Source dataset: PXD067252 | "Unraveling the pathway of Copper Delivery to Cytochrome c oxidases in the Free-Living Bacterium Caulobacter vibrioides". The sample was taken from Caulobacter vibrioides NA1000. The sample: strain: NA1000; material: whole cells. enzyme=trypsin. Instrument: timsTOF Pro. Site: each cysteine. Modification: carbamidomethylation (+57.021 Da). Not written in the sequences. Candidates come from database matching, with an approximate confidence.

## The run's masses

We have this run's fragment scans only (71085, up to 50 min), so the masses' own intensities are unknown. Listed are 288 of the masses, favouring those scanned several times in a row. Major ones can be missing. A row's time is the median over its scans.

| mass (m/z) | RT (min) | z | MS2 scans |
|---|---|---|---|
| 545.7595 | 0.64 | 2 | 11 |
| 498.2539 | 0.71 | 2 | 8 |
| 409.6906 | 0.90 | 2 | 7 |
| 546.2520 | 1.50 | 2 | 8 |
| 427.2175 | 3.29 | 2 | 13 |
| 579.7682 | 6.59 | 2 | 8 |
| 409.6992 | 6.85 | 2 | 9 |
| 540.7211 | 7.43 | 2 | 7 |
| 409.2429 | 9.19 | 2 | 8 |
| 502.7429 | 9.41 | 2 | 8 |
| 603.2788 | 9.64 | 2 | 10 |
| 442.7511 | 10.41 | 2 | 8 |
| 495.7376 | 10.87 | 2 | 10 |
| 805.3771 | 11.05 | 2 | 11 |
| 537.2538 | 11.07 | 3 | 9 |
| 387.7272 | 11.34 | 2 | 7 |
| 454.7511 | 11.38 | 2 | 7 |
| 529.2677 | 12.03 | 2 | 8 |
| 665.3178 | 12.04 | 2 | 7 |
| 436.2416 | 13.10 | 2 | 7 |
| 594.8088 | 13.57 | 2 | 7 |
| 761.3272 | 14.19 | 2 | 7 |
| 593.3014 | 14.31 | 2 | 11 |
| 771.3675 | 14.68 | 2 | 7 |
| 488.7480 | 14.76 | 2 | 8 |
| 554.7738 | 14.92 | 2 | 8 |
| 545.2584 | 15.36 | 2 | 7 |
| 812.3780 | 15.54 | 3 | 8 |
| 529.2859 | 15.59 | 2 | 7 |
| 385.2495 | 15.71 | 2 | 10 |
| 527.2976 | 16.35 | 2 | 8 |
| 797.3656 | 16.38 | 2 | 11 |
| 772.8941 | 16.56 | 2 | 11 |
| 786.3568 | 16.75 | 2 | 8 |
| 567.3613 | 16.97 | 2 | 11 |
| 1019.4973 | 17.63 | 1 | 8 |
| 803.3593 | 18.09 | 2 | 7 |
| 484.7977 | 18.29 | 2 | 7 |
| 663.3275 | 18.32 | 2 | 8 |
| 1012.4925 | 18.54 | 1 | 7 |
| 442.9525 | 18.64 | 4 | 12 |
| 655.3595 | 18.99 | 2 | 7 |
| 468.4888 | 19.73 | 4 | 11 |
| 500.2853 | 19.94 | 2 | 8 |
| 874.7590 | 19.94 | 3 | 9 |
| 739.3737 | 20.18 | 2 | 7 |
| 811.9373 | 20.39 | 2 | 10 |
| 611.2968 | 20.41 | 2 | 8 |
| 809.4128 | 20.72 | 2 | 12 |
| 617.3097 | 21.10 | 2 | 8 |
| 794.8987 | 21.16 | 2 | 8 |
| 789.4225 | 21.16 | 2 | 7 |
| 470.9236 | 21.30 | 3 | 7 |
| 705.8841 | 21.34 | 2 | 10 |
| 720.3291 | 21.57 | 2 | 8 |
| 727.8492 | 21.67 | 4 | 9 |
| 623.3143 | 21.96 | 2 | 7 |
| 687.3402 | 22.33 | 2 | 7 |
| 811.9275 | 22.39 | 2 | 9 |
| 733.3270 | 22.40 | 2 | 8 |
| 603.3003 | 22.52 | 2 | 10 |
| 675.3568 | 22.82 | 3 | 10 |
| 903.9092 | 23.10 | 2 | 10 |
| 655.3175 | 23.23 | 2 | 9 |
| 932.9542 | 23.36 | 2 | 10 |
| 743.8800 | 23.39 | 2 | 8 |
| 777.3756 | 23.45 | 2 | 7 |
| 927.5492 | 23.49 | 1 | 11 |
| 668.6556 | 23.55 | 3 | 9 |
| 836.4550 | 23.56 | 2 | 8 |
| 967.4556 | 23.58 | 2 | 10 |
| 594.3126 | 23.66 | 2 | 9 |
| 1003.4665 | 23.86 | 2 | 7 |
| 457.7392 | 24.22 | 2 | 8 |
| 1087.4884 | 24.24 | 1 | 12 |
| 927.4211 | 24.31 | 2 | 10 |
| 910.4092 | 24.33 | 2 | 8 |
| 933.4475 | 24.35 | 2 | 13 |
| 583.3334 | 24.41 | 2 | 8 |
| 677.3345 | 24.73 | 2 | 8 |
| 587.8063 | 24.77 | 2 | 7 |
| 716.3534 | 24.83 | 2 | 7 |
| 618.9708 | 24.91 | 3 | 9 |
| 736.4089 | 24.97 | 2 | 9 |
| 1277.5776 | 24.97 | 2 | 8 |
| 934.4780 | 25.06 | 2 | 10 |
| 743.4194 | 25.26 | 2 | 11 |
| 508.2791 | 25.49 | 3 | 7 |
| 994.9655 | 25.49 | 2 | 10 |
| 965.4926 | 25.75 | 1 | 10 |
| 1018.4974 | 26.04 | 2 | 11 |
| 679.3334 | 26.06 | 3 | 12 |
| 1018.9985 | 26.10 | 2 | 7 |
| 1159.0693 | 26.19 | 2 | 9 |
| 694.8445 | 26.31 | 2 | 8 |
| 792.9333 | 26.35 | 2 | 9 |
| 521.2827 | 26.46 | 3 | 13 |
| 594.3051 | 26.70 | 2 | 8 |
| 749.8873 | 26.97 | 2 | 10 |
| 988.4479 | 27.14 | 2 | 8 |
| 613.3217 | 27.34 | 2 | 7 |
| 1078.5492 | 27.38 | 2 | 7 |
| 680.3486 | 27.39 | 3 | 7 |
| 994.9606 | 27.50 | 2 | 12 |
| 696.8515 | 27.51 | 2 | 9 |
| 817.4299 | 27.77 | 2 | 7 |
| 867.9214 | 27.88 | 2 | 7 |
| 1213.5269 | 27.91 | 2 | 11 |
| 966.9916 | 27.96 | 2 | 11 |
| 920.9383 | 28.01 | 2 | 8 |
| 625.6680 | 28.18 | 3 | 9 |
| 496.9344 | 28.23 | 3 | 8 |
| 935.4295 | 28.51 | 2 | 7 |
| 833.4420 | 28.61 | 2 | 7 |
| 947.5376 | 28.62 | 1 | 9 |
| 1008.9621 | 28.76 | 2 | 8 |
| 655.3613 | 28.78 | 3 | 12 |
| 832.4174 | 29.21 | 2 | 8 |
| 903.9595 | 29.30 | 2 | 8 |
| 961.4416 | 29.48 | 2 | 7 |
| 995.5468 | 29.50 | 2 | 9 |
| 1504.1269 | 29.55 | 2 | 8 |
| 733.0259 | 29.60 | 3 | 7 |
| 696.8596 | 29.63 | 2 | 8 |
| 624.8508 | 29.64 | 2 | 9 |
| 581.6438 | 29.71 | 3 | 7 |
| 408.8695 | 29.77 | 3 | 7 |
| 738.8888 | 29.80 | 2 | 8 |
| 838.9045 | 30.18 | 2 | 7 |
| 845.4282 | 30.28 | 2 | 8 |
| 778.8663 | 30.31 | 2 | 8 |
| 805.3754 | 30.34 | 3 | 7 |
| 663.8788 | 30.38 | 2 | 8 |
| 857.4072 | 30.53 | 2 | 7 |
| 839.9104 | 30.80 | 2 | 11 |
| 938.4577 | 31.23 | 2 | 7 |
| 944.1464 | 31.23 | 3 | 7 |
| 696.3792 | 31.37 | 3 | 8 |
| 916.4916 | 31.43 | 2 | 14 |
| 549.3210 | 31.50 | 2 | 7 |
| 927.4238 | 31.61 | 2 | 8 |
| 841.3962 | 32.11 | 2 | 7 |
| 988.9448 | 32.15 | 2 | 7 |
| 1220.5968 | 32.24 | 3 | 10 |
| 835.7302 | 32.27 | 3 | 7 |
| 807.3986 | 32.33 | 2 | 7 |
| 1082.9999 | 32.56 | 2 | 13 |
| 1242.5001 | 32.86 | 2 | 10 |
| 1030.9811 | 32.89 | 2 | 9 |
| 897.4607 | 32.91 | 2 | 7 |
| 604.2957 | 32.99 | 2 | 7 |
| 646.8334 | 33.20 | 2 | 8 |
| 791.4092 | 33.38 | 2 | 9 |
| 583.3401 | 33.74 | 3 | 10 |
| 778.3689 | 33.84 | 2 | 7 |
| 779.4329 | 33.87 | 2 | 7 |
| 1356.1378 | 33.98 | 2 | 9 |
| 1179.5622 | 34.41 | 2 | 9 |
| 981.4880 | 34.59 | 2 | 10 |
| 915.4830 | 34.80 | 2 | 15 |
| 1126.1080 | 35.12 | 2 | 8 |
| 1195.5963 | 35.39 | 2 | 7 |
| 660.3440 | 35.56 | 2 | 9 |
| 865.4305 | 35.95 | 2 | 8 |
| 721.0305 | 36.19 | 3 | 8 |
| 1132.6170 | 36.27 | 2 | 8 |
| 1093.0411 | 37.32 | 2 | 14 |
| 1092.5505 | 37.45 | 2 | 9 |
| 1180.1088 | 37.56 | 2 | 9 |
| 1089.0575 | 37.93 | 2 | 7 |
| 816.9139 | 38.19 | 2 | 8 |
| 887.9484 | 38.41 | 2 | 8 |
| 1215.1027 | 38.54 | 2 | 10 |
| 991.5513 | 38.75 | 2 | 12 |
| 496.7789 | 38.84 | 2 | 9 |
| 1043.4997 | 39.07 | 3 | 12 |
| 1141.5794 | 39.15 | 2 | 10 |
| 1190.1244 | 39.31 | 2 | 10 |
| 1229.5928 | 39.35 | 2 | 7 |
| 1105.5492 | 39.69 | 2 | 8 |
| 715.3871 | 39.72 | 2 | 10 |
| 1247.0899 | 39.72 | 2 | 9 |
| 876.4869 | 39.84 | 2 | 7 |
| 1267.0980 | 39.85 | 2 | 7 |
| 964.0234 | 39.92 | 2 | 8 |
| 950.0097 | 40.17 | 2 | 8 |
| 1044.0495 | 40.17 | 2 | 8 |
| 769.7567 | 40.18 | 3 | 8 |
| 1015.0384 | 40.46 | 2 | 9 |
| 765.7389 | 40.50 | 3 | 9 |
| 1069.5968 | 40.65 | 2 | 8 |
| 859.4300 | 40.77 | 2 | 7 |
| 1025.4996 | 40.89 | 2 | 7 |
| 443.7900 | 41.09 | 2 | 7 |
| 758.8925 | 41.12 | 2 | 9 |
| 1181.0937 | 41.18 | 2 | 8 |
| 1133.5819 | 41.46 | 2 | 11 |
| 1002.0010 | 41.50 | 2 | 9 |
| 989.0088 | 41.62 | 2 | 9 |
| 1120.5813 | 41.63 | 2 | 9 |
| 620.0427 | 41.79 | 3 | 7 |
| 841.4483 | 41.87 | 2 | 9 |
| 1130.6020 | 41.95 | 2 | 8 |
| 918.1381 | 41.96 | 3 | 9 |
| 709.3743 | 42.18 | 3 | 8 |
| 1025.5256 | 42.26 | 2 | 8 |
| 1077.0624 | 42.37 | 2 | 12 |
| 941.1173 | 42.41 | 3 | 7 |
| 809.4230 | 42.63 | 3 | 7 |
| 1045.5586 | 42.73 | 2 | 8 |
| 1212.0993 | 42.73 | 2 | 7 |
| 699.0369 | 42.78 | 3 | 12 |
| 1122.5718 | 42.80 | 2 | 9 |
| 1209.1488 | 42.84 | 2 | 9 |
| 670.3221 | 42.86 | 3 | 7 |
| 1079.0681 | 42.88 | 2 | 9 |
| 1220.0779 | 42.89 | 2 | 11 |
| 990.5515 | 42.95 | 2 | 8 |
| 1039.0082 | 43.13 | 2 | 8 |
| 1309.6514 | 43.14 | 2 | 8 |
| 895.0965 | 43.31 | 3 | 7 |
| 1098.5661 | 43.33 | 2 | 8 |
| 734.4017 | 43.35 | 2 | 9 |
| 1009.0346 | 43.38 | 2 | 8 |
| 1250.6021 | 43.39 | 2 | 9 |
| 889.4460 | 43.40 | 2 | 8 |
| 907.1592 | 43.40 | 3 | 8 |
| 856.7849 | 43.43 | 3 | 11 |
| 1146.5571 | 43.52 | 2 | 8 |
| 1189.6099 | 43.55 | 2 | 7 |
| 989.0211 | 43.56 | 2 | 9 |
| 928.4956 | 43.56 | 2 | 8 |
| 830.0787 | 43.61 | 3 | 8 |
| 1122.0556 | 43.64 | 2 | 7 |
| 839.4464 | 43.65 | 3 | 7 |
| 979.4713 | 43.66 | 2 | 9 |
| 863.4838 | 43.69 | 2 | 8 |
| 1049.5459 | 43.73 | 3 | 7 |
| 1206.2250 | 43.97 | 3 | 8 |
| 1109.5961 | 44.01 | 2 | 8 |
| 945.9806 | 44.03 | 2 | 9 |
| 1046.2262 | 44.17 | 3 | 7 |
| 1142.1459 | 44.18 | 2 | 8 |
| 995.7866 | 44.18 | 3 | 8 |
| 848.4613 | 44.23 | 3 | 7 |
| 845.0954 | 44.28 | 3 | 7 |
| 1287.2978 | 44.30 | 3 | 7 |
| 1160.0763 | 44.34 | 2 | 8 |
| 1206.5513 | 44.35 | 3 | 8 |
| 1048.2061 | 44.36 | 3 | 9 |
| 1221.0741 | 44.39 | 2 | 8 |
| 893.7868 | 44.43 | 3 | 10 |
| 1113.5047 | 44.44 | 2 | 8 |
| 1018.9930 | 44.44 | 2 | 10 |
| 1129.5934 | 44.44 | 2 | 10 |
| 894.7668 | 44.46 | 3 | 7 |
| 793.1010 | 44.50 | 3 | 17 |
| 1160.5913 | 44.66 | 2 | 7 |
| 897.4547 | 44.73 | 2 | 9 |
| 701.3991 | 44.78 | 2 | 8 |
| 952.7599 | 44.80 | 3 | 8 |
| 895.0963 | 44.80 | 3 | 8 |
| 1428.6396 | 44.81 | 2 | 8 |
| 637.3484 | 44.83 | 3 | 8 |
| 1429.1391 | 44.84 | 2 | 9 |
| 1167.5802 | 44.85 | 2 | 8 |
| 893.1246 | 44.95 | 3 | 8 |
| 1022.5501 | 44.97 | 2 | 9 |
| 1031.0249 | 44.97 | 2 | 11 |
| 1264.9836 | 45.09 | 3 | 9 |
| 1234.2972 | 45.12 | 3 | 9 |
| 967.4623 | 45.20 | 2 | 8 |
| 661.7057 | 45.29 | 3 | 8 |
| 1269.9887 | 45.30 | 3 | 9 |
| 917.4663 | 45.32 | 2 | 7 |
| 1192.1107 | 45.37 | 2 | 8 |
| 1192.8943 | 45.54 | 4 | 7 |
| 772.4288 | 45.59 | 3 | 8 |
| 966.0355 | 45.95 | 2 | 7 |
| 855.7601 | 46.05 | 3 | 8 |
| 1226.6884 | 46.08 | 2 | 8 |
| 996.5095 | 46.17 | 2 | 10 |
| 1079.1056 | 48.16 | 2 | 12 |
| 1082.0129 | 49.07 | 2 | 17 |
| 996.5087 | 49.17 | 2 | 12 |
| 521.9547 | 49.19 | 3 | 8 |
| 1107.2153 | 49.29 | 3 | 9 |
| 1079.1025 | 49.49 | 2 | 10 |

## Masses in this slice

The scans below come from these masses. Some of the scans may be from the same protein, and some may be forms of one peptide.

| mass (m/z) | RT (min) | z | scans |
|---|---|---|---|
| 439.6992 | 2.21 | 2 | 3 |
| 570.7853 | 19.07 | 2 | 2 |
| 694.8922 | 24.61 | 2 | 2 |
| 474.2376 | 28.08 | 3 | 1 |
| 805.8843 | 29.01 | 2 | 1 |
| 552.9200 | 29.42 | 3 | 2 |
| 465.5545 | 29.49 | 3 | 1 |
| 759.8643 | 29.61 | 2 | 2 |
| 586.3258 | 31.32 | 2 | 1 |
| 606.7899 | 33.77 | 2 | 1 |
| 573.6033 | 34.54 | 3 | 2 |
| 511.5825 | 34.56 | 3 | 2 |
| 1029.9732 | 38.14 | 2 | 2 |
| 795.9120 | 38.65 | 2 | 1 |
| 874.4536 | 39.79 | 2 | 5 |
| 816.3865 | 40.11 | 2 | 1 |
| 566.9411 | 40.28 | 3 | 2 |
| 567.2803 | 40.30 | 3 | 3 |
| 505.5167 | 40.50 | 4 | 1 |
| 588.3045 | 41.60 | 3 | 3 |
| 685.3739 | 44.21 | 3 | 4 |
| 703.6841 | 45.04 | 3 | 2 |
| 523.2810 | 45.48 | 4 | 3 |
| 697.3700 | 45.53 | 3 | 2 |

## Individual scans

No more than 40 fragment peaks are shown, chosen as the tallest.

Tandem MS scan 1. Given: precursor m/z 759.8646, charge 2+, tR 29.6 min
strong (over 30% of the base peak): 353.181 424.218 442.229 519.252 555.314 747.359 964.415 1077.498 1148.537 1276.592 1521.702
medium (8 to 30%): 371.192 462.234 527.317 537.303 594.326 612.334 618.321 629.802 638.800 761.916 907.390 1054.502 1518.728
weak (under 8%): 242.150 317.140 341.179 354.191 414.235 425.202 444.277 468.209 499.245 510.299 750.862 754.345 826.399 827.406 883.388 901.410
Best match: ELQALGCEVGESAR
Probability correct: 99%
Competing matches: none found
Protein: 16S rRNA m(2)G 1207 methyltransferase RsmC (CCNA_01914, A0A0H3C929)
Peak assignments: [(242.150, "internal LQ"), (353.181, "b3-H2O"), (371.192, "b3"), (414.235, "a4"), (424.218, "b4-H2O"), (425.202, "b4-NH3"), (442.229, "b4"), (462.234, "y4"), (519.252, "y5"), (527.317, "a5"), (537.303, "b5-H2O"), (555.314, "b5"), (594.326, "b6-H2O"), (612.334, "b6"), (618.321, "y6"), (629.802, "y12-H2O^2"), (638.800, "y12^2"), (747.359, "y7"), (750.862, "precursor-H2O^2"), (883.388, "b8-H2O"), (901.410, "b8"), (907.390, "y8"), (964.415, "y9"), (1077.498, "y10"), (1148.537, "y11"), (1276.592, "y12"), (1518.728, "precursor")]

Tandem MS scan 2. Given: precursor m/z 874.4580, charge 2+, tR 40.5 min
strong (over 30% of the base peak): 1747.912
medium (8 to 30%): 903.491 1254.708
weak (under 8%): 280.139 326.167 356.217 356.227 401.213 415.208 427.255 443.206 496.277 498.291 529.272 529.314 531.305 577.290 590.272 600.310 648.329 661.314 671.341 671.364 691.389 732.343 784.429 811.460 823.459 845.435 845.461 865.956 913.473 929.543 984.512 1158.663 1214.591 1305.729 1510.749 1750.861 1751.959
Best match: HAAYFAALGVVASSVER
Probability correct: 99%
Competing matches: none found
Protein: Adenylosuccinate lyase (CCNA_02572, A0A0H3CCG5)
Peak assignments: [(280.139, "b3"), (415.208, "a4"), (443.206, "b4"), (577.290, "y5"), (590.272, "b5"), (648.329, "y6"), (661.314, "b6"), (732.343, "b7"), (845.435, "b8"), (865.956, "precursor-NH3^2"), (903.491, "y9"), (1158.663, "y12"), (1305.729, "y13"), (1747.912, "precursor")]

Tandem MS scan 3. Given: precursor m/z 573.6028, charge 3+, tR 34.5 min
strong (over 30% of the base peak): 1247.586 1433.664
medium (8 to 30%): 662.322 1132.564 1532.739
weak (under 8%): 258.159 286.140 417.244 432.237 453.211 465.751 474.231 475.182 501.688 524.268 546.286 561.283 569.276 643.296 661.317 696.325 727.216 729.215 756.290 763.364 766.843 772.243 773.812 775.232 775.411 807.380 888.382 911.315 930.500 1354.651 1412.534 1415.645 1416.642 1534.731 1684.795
Best match: DAVWDSDRIDEIER
Probability correct: 99%
Competing matches: none found
Protein: Adenylosuccinate lyase (CCNA_02572, A0A0H3CCG5)
Peak assignments: [(286.140, "b3"), (417.244, "y3"), (465.751, "y7^2"), (546.286, "y4"), (643.296, "y5-H2O"), (661.317, "y5"), (930.500, "y7"), (1132.564, "y9"), (1247.586, "y10"), (1415.645, "b12"), (1416.642, "y11-NH3"), (1433.664, "y11"), (1532.739, "y12")]

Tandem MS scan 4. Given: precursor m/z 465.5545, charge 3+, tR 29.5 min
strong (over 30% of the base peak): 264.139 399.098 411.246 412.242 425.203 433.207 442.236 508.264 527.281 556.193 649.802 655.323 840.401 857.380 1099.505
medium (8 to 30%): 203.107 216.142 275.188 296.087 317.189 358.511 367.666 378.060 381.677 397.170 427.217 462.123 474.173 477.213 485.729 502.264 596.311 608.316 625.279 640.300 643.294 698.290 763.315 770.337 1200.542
Best match: PPTELSDEDHVR
Probability correct: 99%
Competing matches: none found
Protein: Uncharacterized protein (CCNA_03604, A0A0H3CDT3)
Peak assignments: [(411.246, "y3"), (425.203, "b4"), (433.207, "y11^3"), (477.213, "y8-NH3^2"), (485.729, "y8^2"), (508.264, "y4-H2O"), (640.300, "y11-H2O^2"), (643.294, "internal PTELSD"), (655.323, "y5"), (770.337, "y6"), (857.380, "y7"), (1099.505, "y9"), (1200.542, "y10")]

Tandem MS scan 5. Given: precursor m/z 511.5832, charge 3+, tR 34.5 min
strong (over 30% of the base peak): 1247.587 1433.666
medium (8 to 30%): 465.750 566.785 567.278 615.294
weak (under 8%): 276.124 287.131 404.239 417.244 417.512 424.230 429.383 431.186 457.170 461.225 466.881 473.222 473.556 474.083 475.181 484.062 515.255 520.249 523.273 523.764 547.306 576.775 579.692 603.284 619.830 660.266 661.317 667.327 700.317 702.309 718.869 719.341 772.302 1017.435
Relative to scan 3, this peptide measures about 186.06 Da lighter. The peaks in common include scan 3's y3, y5, y7^2, y10 and y11.
Best match: VWDSDRIDEIER
Probability correct: 99%
Competing matches: none found
Protein: Adenylosuccinate lyase (CCNA_02572, A0A0H3CCG5)
Peak assignments: [(417.244, "y3"), (465.750, "y7^2"), (523.273, "y8^2"), (566.785, "y9^2"), (615.294, "b10^2"), (661.317, "y5"), (1247.587, "y10"), (1433.666, "y11")]

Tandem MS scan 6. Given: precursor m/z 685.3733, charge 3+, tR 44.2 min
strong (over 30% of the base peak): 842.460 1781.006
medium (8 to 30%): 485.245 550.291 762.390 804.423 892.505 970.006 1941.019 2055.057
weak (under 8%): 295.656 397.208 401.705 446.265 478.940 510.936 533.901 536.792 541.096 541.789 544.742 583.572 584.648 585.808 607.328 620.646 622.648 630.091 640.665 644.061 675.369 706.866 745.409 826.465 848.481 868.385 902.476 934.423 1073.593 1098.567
Best match: ICVCLRPSLIPGLEDALK
Probability correct: 90%
Competing matches: none found
Protein: 16S rRNA m(2)G 1207 methyltransferase RsmC (CCNA_01914, A0A0H3C929)
Peak assignments: [(397.208, "internal PGLE"), (401.705, "b6^2"), (446.265, "y4"), (550.291, "b9^2"), (745.409, "y7"), (842.460, "y8"), (1781.006, "y16"), (1941.019, "y17")]

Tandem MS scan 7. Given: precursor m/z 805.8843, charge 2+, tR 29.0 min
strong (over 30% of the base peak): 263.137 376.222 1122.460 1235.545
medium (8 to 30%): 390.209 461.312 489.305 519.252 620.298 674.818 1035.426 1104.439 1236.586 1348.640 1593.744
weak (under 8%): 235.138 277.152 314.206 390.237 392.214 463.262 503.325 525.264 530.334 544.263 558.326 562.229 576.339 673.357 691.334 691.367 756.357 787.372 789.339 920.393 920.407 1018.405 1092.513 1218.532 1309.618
Best match: VYLISDDNATESQR
Probability correct: 99%
Competing matches: none found
Protein: Conserved hypothetical membrane protein (CCNA_00707, A0A0H3C6E7)
Peak assignments: [(263.137, "b2"), (277.152, "internal YL"), (314.206, "internal LIS"), (376.222, "b3"), (390.209, "y3"), (390.237, "internal YLI"), (461.312, "a4"), (489.305, "b4"), (519.252, "y4"), (558.326, "b5-H2O"), (576.339, "b5"), (620.298, "y5"), (673.357, "b6-H2O"), (674.818, "y12^2"), (691.334, "y6"), (691.367, "b6"), (756.357, "y13^2"), (787.372, "y7-H2O"), (920.407, "y8"), (1018.405, "y9-NH3"), (1035.426, "y9"), (1092.513, "b10"), (1104.439, "y10-H2O"), (1122.460, "y10"), (1218.532, "y11-NH3"), (1235.545, "y11"), (1348.640, "y12")]

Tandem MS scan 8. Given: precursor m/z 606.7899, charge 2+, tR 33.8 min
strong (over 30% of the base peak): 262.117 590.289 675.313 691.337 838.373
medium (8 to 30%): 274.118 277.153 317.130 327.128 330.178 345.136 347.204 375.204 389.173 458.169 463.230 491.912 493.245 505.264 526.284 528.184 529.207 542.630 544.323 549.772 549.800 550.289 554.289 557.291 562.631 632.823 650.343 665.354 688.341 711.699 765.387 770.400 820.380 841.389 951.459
Best match: FNIYPDNMAK
Probability correct: 90%
Competing matches: none found
Protein: Adenylosuccinate lyase (CCNA_02572, A0A0H3CCG5)
Peak assignments: [(262.117, "b2"), (277.153, "internal IY"), (327.128, "internal PDN"), (347.204, "a3"), (375.204, "b3"), (458.169, "internal PDNM"), (463.230, "y4"), (529.207, "internal PDNMA"), (675.313, "y6"), (820.380, "y7-H2O"), (838.373, "y7"), (951.459, "y8")]

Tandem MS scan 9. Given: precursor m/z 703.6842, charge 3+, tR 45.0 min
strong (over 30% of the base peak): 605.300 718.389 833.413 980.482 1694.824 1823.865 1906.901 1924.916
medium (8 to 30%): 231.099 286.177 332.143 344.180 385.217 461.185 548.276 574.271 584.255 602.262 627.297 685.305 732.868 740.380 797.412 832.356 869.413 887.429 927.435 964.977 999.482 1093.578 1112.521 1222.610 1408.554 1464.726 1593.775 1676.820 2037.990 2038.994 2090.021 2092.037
Best match: ALTETELEELFDLGYHTK
Probability correct: 99%
Competing matches: none found
Protein: Adenylosuccinate lyase (CCNA_02572, A0A0H3CCG5)
Peak assignments: [(231.099, "internal TE"), (286.177, "b3"), (332.143, "internal TET"), (344.180, "internal LTE"), (385.217, "y3"), (461.185, "internal TETE"), (548.276, "y4"), (605.300, "y5"), (627.297, "b6-H2O"), (718.389, "y6"), (732.868, "y12^2"), (740.380, "b7-H2O"), (833.413, "y7"), (869.413, "b8-H2O"), (887.429, "b8"), (980.482, "y8"), (1093.578, "y9"), (1222.610, "y10"), (1464.726, "y12"), (1593.775, "y13"), (1676.820, "y14-H2O"), (1694.824, "y14"), (1823.865, "y15"), (1906.901, "y16-H2O"), (1924.916, "y16"), (2037.990, "y17"), (2038.994, "y17 13C")]

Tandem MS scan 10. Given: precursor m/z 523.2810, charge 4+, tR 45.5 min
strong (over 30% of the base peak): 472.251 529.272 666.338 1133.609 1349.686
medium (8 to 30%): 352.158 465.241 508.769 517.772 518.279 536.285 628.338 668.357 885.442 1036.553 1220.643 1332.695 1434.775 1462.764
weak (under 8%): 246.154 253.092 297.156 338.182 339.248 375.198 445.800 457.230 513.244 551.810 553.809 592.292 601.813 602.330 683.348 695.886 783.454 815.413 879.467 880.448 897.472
Best match: HDVIAFLTHVSEIVGPEAR
Probability correct: 99%
Competing matches: none found
Protein: Adenylosuccinate lyase (CCNA_02572, A0A0H3CCG5)
Peak assignments: [(246.154, "y2"), (253.092, "b2"), (338.182, "internal THV"), (352.158, "b3"), (375.198, "y3"), (465.241, "b4"), (472.251, "y4"), (508.769, "b9-H2O^2"), (517.772, "b9^2"), (529.272, "y5"), (536.285, "b5"), (601.813, "b11-H2O^2"), (628.338, "y6"), (666.338, "b12-H2O^2"), (683.348, "b6"), (879.467, "b8-H2O"), (897.472, "b8"), (1133.609, "b10"), (1220.643, "b11"), (1349.686, "b12"), (1434.775, "a13"), (1462.764, "b13")]

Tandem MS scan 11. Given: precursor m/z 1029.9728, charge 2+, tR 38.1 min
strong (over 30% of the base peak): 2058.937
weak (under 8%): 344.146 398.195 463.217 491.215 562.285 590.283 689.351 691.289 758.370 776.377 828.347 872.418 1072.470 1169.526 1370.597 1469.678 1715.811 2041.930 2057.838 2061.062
Best match: DLDFVVSNPPFHEGGGEDK
Probability correct: 99%
Competing matches: none found
Protein: 16S rRNA m(2)G 1207 methyltransferase RsmC (CCNA_01914, A0A0H3C929)
Peak assignments: [(344.146, "b3"), (463.217, "a4"), (491.215, "b4"), (562.285, "a5"), (590.283, "b5"), (689.351, "b6"), (691.289, "y7"), (758.370, "b7-H2O"), (776.377, "b7"), (828.347, "y8"), (872.418, "b8-H2O"), (1072.470, "y10"), (1169.526, "y11"), (1370.597, "y13"), (1469.678, "y14"), (1715.811, "y16"), (2058.937, "precursor")]

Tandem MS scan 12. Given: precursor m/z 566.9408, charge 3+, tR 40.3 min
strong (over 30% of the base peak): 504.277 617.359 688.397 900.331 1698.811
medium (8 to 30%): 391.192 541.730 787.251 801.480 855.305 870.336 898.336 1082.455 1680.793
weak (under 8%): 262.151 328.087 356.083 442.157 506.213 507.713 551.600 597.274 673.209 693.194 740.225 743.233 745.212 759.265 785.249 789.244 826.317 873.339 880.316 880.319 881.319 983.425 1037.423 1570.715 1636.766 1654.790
Best match: no reliable match

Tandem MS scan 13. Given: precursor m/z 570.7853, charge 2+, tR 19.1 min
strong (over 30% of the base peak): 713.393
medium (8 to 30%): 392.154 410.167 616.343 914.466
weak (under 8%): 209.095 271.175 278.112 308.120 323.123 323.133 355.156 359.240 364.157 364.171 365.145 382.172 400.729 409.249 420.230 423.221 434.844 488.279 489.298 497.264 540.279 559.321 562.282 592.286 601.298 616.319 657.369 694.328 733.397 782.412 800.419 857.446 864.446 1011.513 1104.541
Best match: EPGGSPGAEAIR
Probability correct: 99%
Competing matches: none found
Protein: Thymidylate kinase (tmk, Q9RQJ9)
Peak assignments: [(209.095, "b2-H2O"), (271.175, "y2-NH3"), (323.133, "b4-H2O"), (359.240, "y3"), (410.167, "b5-H2O"), (420.230, "y9-H2O^2"), (488.279, "y4"), (497.264, "y11-H2O^2"), (559.321, "y5"), (562.282, "precursor-NH3^2"), (616.343, "y6"), (713.393, "y7"), (782.412, "y8-H2O"), (800.419, "y8"), (857.446, "y9"), (914.466, "y10"), (1011.513, "y11")]

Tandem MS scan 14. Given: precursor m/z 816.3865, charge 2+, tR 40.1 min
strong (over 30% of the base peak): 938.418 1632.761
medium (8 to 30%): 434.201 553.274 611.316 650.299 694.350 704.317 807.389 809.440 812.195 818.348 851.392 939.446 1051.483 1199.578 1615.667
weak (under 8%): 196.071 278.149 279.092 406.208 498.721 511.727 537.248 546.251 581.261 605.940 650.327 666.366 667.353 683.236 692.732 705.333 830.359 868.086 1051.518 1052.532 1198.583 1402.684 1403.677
Best match: TQGFFISFEGGEGAGK
Probability correct: 90%
Competing matches: none found
Protein: Thymidylate kinase (tmk, Q9RQJ9)
Peak assignments: [(406.208, "a4"), (434.201, "b4"), (553.274, "a5"), (581.261, "b5"), (694.350, "b6"), (704.317, "y8"), (807.389, "precursor-H2O^2"), (851.392, "y9"), (938.418, "y10"), (1051.518, "y11"), (1198.583, "y12"), (1199.578, "y12 13C"), (1402.684, "y14"), (1403.677, "y14 13C")]

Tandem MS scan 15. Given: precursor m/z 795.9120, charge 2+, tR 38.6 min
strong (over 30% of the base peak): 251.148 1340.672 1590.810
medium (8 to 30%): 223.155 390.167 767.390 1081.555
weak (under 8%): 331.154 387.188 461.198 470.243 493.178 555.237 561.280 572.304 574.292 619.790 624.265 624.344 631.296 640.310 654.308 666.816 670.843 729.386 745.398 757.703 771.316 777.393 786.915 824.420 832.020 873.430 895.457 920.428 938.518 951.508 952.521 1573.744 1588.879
Best match: HLPYEAILGESFSK
Probability correct: 90%
Competing matches: none found
Protein: 16S rRNA m(2)G 1207 methyltransferase RsmC (CCNA_01914, A0A0H3C929)
Peak assignments: [(223.155, "a2"), (251.148, "b2"), (387.188, "internal LGES"), (390.167, "internal PYE"), (461.198, "internal PYEA"), (640.310, "b5"), (654.308, "y6"), (670.843, "y12^2"), (767.390, "y7"), (786.915, "precursor-H2O^2"), (824.420, "b7"), (951.508, "y9"), (1340.672, "y12"), (1590.810, "precursor")]

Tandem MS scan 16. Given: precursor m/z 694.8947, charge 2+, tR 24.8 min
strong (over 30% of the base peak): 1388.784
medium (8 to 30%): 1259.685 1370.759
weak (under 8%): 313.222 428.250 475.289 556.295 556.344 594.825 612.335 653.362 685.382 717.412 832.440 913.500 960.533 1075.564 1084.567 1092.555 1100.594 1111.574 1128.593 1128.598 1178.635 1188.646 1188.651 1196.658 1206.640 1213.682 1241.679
Best match: no confident match
A peptide near this m/z would explain some peaks: KALDKDLENTLK (2+), giving b3 313.222, b4 428.250, y4 475.289, b5 556.344, y6 717.412, y7 832.440, b8 913.500, y8 960.533, y9 1075.564, b10 1128.593, y10 1188.646, b11 1241.679, y11 1259.685

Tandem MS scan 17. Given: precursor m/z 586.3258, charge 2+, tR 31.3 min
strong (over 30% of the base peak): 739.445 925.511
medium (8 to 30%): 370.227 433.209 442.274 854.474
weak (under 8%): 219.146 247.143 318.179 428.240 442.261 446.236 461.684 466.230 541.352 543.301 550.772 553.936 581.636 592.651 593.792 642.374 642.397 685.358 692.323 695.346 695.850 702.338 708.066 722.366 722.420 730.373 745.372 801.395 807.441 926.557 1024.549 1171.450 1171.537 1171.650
Best match: FVADPTVPVAR
Probability correct: 99%
Competing matches: none found
Protein: Conserved hypothetical membrane protein (CCNA_00707, A0A0H3C6E7)
Peak assignments: [(219.146, "a2"), (247.143, "b2"), (318.179, "b3"), (370.227, "y7^2"), (433.209, "b4"), (442.274, "y4"), (541.352, "y5"), (642.397, "y6"), (722.420, "y7-NH3"), (730.373, "b7"), (739.445, "y7"), (854.474, "y8"), (925.511, "y9"), (1171.650, "precursor")]

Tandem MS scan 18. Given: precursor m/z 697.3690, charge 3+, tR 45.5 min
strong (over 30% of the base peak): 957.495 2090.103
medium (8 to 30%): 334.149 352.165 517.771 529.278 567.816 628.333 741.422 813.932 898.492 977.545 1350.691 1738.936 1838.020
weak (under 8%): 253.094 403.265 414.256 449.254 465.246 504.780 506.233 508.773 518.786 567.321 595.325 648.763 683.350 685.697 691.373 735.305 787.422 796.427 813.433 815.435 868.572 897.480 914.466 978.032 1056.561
Same neutral mass as scan 10, at another charge and at about the same time. Shared peaks include scan 10's b2, b3, b4, b6, b8, b9^2, y5 and y6.
Best match: HDVIAFLTHVSEIVGPEAR
Probability correct: 99%
Competing matches: none found
Protein: Adenylosuccinate lyase (CCNA_02572, A0A0H3CCG5)
Peak assignments: [(253.094, "b2"), (334.149, "b3-H2O"), (352.165, "b3"), (449.254, "b8^2"), (465.246, "b4"), (508.773, "b9-H2O^2"), (517.771, "b9^2"), (529.278, "y5"), (628.333, "y6"), (683.350, "b6"), (691.373, "precursor-H2O^3"), (741.422, "y7"), (796.427, "b7"), (813.433, "y15^2"), (897.480, "b8"), (957.495, "y9"), (1056.561, "y10"), (1738.936, "y16"), (1838.020, "y17"), (2090.103, "precursor")]

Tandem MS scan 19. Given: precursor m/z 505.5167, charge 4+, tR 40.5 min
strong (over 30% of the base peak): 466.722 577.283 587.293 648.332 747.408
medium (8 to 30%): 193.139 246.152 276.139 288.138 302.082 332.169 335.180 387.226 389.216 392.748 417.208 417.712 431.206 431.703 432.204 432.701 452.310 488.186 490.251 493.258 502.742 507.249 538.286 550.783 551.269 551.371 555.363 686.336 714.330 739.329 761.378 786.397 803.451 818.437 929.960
Against scan 2, the neutral mass is about 271.14 Da heavier. Shared peaks include that scan's y5 and y6. Shifted by that mass: scan 2's b3 to 551.269 (b5 here), b4 to 714.330 (b6 here).
Best match: DRHAAYFAALGVVASSVER
Probability correct: 90%
Competing matches: none found
Protein: Adenylosuccinate lyase (CCNA_02572, A0A0H3CCG5)
Peak assignments: [(276.139, "b5^2"), (431.206, "b7^2"), (466.722, "b8^2"), (551.269, "b5"), (577.283, "y5"), (587.293, "b11^2"), (648.332, "y6"), (686.336, "a6"), (714.330, "b6"), (747.408, "y7")]

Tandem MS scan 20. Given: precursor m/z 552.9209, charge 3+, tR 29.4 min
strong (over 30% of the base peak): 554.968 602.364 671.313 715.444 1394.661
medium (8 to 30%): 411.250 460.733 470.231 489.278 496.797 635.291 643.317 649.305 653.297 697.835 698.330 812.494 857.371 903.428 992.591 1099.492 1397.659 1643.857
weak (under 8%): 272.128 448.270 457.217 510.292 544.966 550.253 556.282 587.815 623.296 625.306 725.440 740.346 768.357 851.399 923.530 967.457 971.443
Relative to scan 4, the neutral mass is about 262.10 Da heavier. The peaks in common include scan 4's y3, y7 and y9.
Best match: FDPPTELSDEDHVR
Probability correct: 90%
Competing matches: none found
Protein: Uncharacterized protein (CCNA_03604, A0A0H3CDT3)
Peak assignments: [(411.250, "y3"), (457.217, "b4"), (550.253, "y9^2"), (649.305, "y11^2"), (697.835, "y12^2"), (857.371, "y7"), (1099.492, "y9"), (1394.661, "y12")]

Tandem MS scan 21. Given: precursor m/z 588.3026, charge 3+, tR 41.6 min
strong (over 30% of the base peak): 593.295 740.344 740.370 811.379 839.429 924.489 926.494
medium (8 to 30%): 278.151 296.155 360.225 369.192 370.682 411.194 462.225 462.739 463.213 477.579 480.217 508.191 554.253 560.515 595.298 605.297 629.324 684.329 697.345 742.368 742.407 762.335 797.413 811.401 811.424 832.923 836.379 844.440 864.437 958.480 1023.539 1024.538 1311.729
Best match: VDGGDKAPALVFLSDMK
Probability correct: 90%
Competing matches: none found
Protein: glutathione-specific gamma-glutamylcyclotransferase (CCNA_02303, A0A0H3CAC2)
Peak assignments: [(278.151, "y2"), (360.225, "internal LVF"), (370.682, "b8^2"), (462.739, "b10^2"), (480.217, "y4"), (554.253, "b6-H2O"), (593.295, "y5"), (740.370, "b8"), (811.401, "b9"), (839.429, "y7"), (924.489, "b10"), (1023.539, "b11")]

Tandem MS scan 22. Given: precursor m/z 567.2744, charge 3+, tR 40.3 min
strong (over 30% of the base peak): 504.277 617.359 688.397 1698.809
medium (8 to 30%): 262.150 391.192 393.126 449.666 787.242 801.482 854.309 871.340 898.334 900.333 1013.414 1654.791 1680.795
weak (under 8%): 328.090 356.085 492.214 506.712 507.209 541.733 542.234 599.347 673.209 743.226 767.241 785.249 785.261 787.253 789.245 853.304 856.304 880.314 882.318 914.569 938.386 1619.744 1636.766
Best match: no peptide assigned

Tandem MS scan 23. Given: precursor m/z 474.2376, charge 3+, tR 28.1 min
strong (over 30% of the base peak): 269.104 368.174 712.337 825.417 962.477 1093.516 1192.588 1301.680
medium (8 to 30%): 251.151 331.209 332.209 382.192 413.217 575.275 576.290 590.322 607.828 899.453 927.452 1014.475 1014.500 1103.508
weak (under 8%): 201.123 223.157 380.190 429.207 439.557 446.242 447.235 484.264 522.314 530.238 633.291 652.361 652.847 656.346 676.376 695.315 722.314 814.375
Best match: DLVMHLHEDGVR
Probability correct: 99%
Competing matches: none found
Protein: glutathione-specific gamma-glutamylcyclotransferase (CCNA_02303, A0A0H3CAC2)
Peak assignments: [(201.123, "a2"), (223.157, "internal HL-CO"), (251.151, "internal HL"), (269.104, "internal MH"), (331.209, "y3"), (368.174, "internal VMH"), (380.190, "internal LHE"), (382.192, "internal MHL"), (413.217, "y7^2"), (429.207, "y4-NH3"), (446.242, "y4"), (575.275, "y5"), (695.315, "y6-NH3"), (712.337, "y6"), (825.417, "y7"), (962.477, "y8"), (1093.516, "y9"), (1192.588, "y10")]

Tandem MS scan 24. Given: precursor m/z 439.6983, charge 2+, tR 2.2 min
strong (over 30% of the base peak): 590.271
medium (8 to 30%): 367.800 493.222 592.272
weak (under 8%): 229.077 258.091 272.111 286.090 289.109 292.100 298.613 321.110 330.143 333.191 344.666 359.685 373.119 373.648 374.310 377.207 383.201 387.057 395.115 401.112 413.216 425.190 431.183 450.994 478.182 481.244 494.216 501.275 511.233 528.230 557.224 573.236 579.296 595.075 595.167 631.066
Best match: CKPCGTR
Probability correct: 90%
Competing matches: none found
Protein: Uncharacterized protein (CCNA_03604, A0A0H3CDT3)
Peak assignments: [(258.091, "internal PC"), (272.111, "b2-NH3"), (333.191, "y3"), (359.685, "y6^2"), (431.183, "precursor-NH3^2"), (493.222, "y4"), (573.236, "y5-NH3"), (590.271, "y5")]

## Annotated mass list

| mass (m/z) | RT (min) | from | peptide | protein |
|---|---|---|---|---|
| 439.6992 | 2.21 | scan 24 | CKPCGTR | Uncharacterized protein (A0A0H3CDT3) |
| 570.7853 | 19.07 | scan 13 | EPGGSPGAEAIR | tmk |
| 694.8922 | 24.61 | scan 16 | unknown | - |
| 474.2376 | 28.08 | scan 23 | DLVMHLHEDGVR | glutathione-specific gamma-glutamylcyclotransferase (A0A0H3CAC2) |
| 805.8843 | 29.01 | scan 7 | VYLISDDNATESQR | Conserved hypothetical membrane protein (A0A0H3C6E7) |
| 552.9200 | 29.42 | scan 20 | FDPPTELSDEDHVR | Uncharacterized protein (A0A0H3CDT3) |
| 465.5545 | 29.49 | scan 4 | PPTELSDEDHVR | Uncharacterized protein (A0A0H3CDT3) |
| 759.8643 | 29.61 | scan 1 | ELQALGCEVGESAR | 16S rRNA m(2)G 1207 methyltransferase RsmC (A0A0H3C929) |
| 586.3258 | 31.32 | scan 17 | FVADPTVPVAR | Conserved hypothetical membrane protein (A0A0H3C6E7) |
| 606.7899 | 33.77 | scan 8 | FNIYPDNMAK | Adenylosuccinate lyase (A0A0H3CCG5) |
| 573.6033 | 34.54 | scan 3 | DAVWDSDRIDEIER | Adenylosuccinate lyase (A0A0H3CCG5) |
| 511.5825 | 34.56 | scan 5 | VWDSDRIDEIER | Adenylosuccinate lyase (A0A0H3CCG5) |
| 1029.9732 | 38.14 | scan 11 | DLDFVVSNPPFHEGGGEDK | 16S rRNA m(2)G 1207 methyltransferase RsmC (A0A0H3C929) |
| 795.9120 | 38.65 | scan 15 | HLPYEAILGESFSK | 16S rRNA m(2)G 1207 methyltransferase RsmC (A0A0H3C929) |
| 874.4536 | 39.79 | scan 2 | HAAYFAALGVVASSVER | Adenylosuccinate lyase (A0A0H3CCG5) |
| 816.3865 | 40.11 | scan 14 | TQGFFISFEGGEGAGK | tmk |
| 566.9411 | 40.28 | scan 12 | unknown | - |
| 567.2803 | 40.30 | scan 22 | unknown | - |
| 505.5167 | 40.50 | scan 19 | DRHAAYFAALGVVASSVER | Adenylosuccinate lyase (A0A0H3CCG5) |
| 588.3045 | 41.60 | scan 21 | VDGGDKAPALVFLSDMK | glutathione-specific gamma-glutamylcyclotransferase (A0A0H3CAC2) |
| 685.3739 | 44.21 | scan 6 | ICVCLRPSLIPGLEDALK | 16S rRNA m(2)G 1207 methyltransferase RsmC (A0A0H3C929) |
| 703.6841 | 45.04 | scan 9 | ALTETELEELFDLGYHTK | Adenylosuccinate lyase (A0A0H3CCG5) |
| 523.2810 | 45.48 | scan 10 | HDVIAFLTHVSEIVGPEAR | Adenylosuccinate lyase (A0A0H3CCG5) |
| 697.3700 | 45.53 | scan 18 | HDVIAFLTHVSEIVGPEAR | Adenylosuccinate lyase (A0A0H3CCG5) |

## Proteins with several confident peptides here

- Scans 1, 6, 11 and 15: 4 peptides of 16S rRNA m(2)G 1207 methyltransferase RsmC (CCNA_01914, A0A0H3C929). These scans cover residues 91-104, 109-126, 227-245 and 272-285 of its 302 residues.
- Scans 2, 3, 5, 8, 9, 10, 18 and 19: 7 peptides of Adenylosuccinate lyase (CCNA_02572, A0A0H3CCG5). These scans cover residues 54-67, 71-89, 220-238, 337-346 and 405-422 of its 436 residues.
- Scans 4, 20 and 24: 3 peptides of Uncharacterized protein (CCNA_03604, A0A0H3CDT3). These scans cover residues 60-80 of its 112 residues.
- Scans 7 and 17: 2 peptides of Conserved hypothetical membrane protein (CCNA_00707, A0A0H3C6E7). These scans cover residues 274-284 and 317-330 of its 360 residues.
- Scans 13 and 14: 2 peptides of Thymidylate kinase (tmk, Q9RQJ9). These scans cover residues 2-17 and 40-51 of its 208 residues.
- Scans 21 and 23: 2 peptides of glutathione-specific gamma-glutamylcyclotransferase (CCNA_02303, A0A0H3CAC2). These scans cover residues 104-120 and 153-164 of its 181 residues.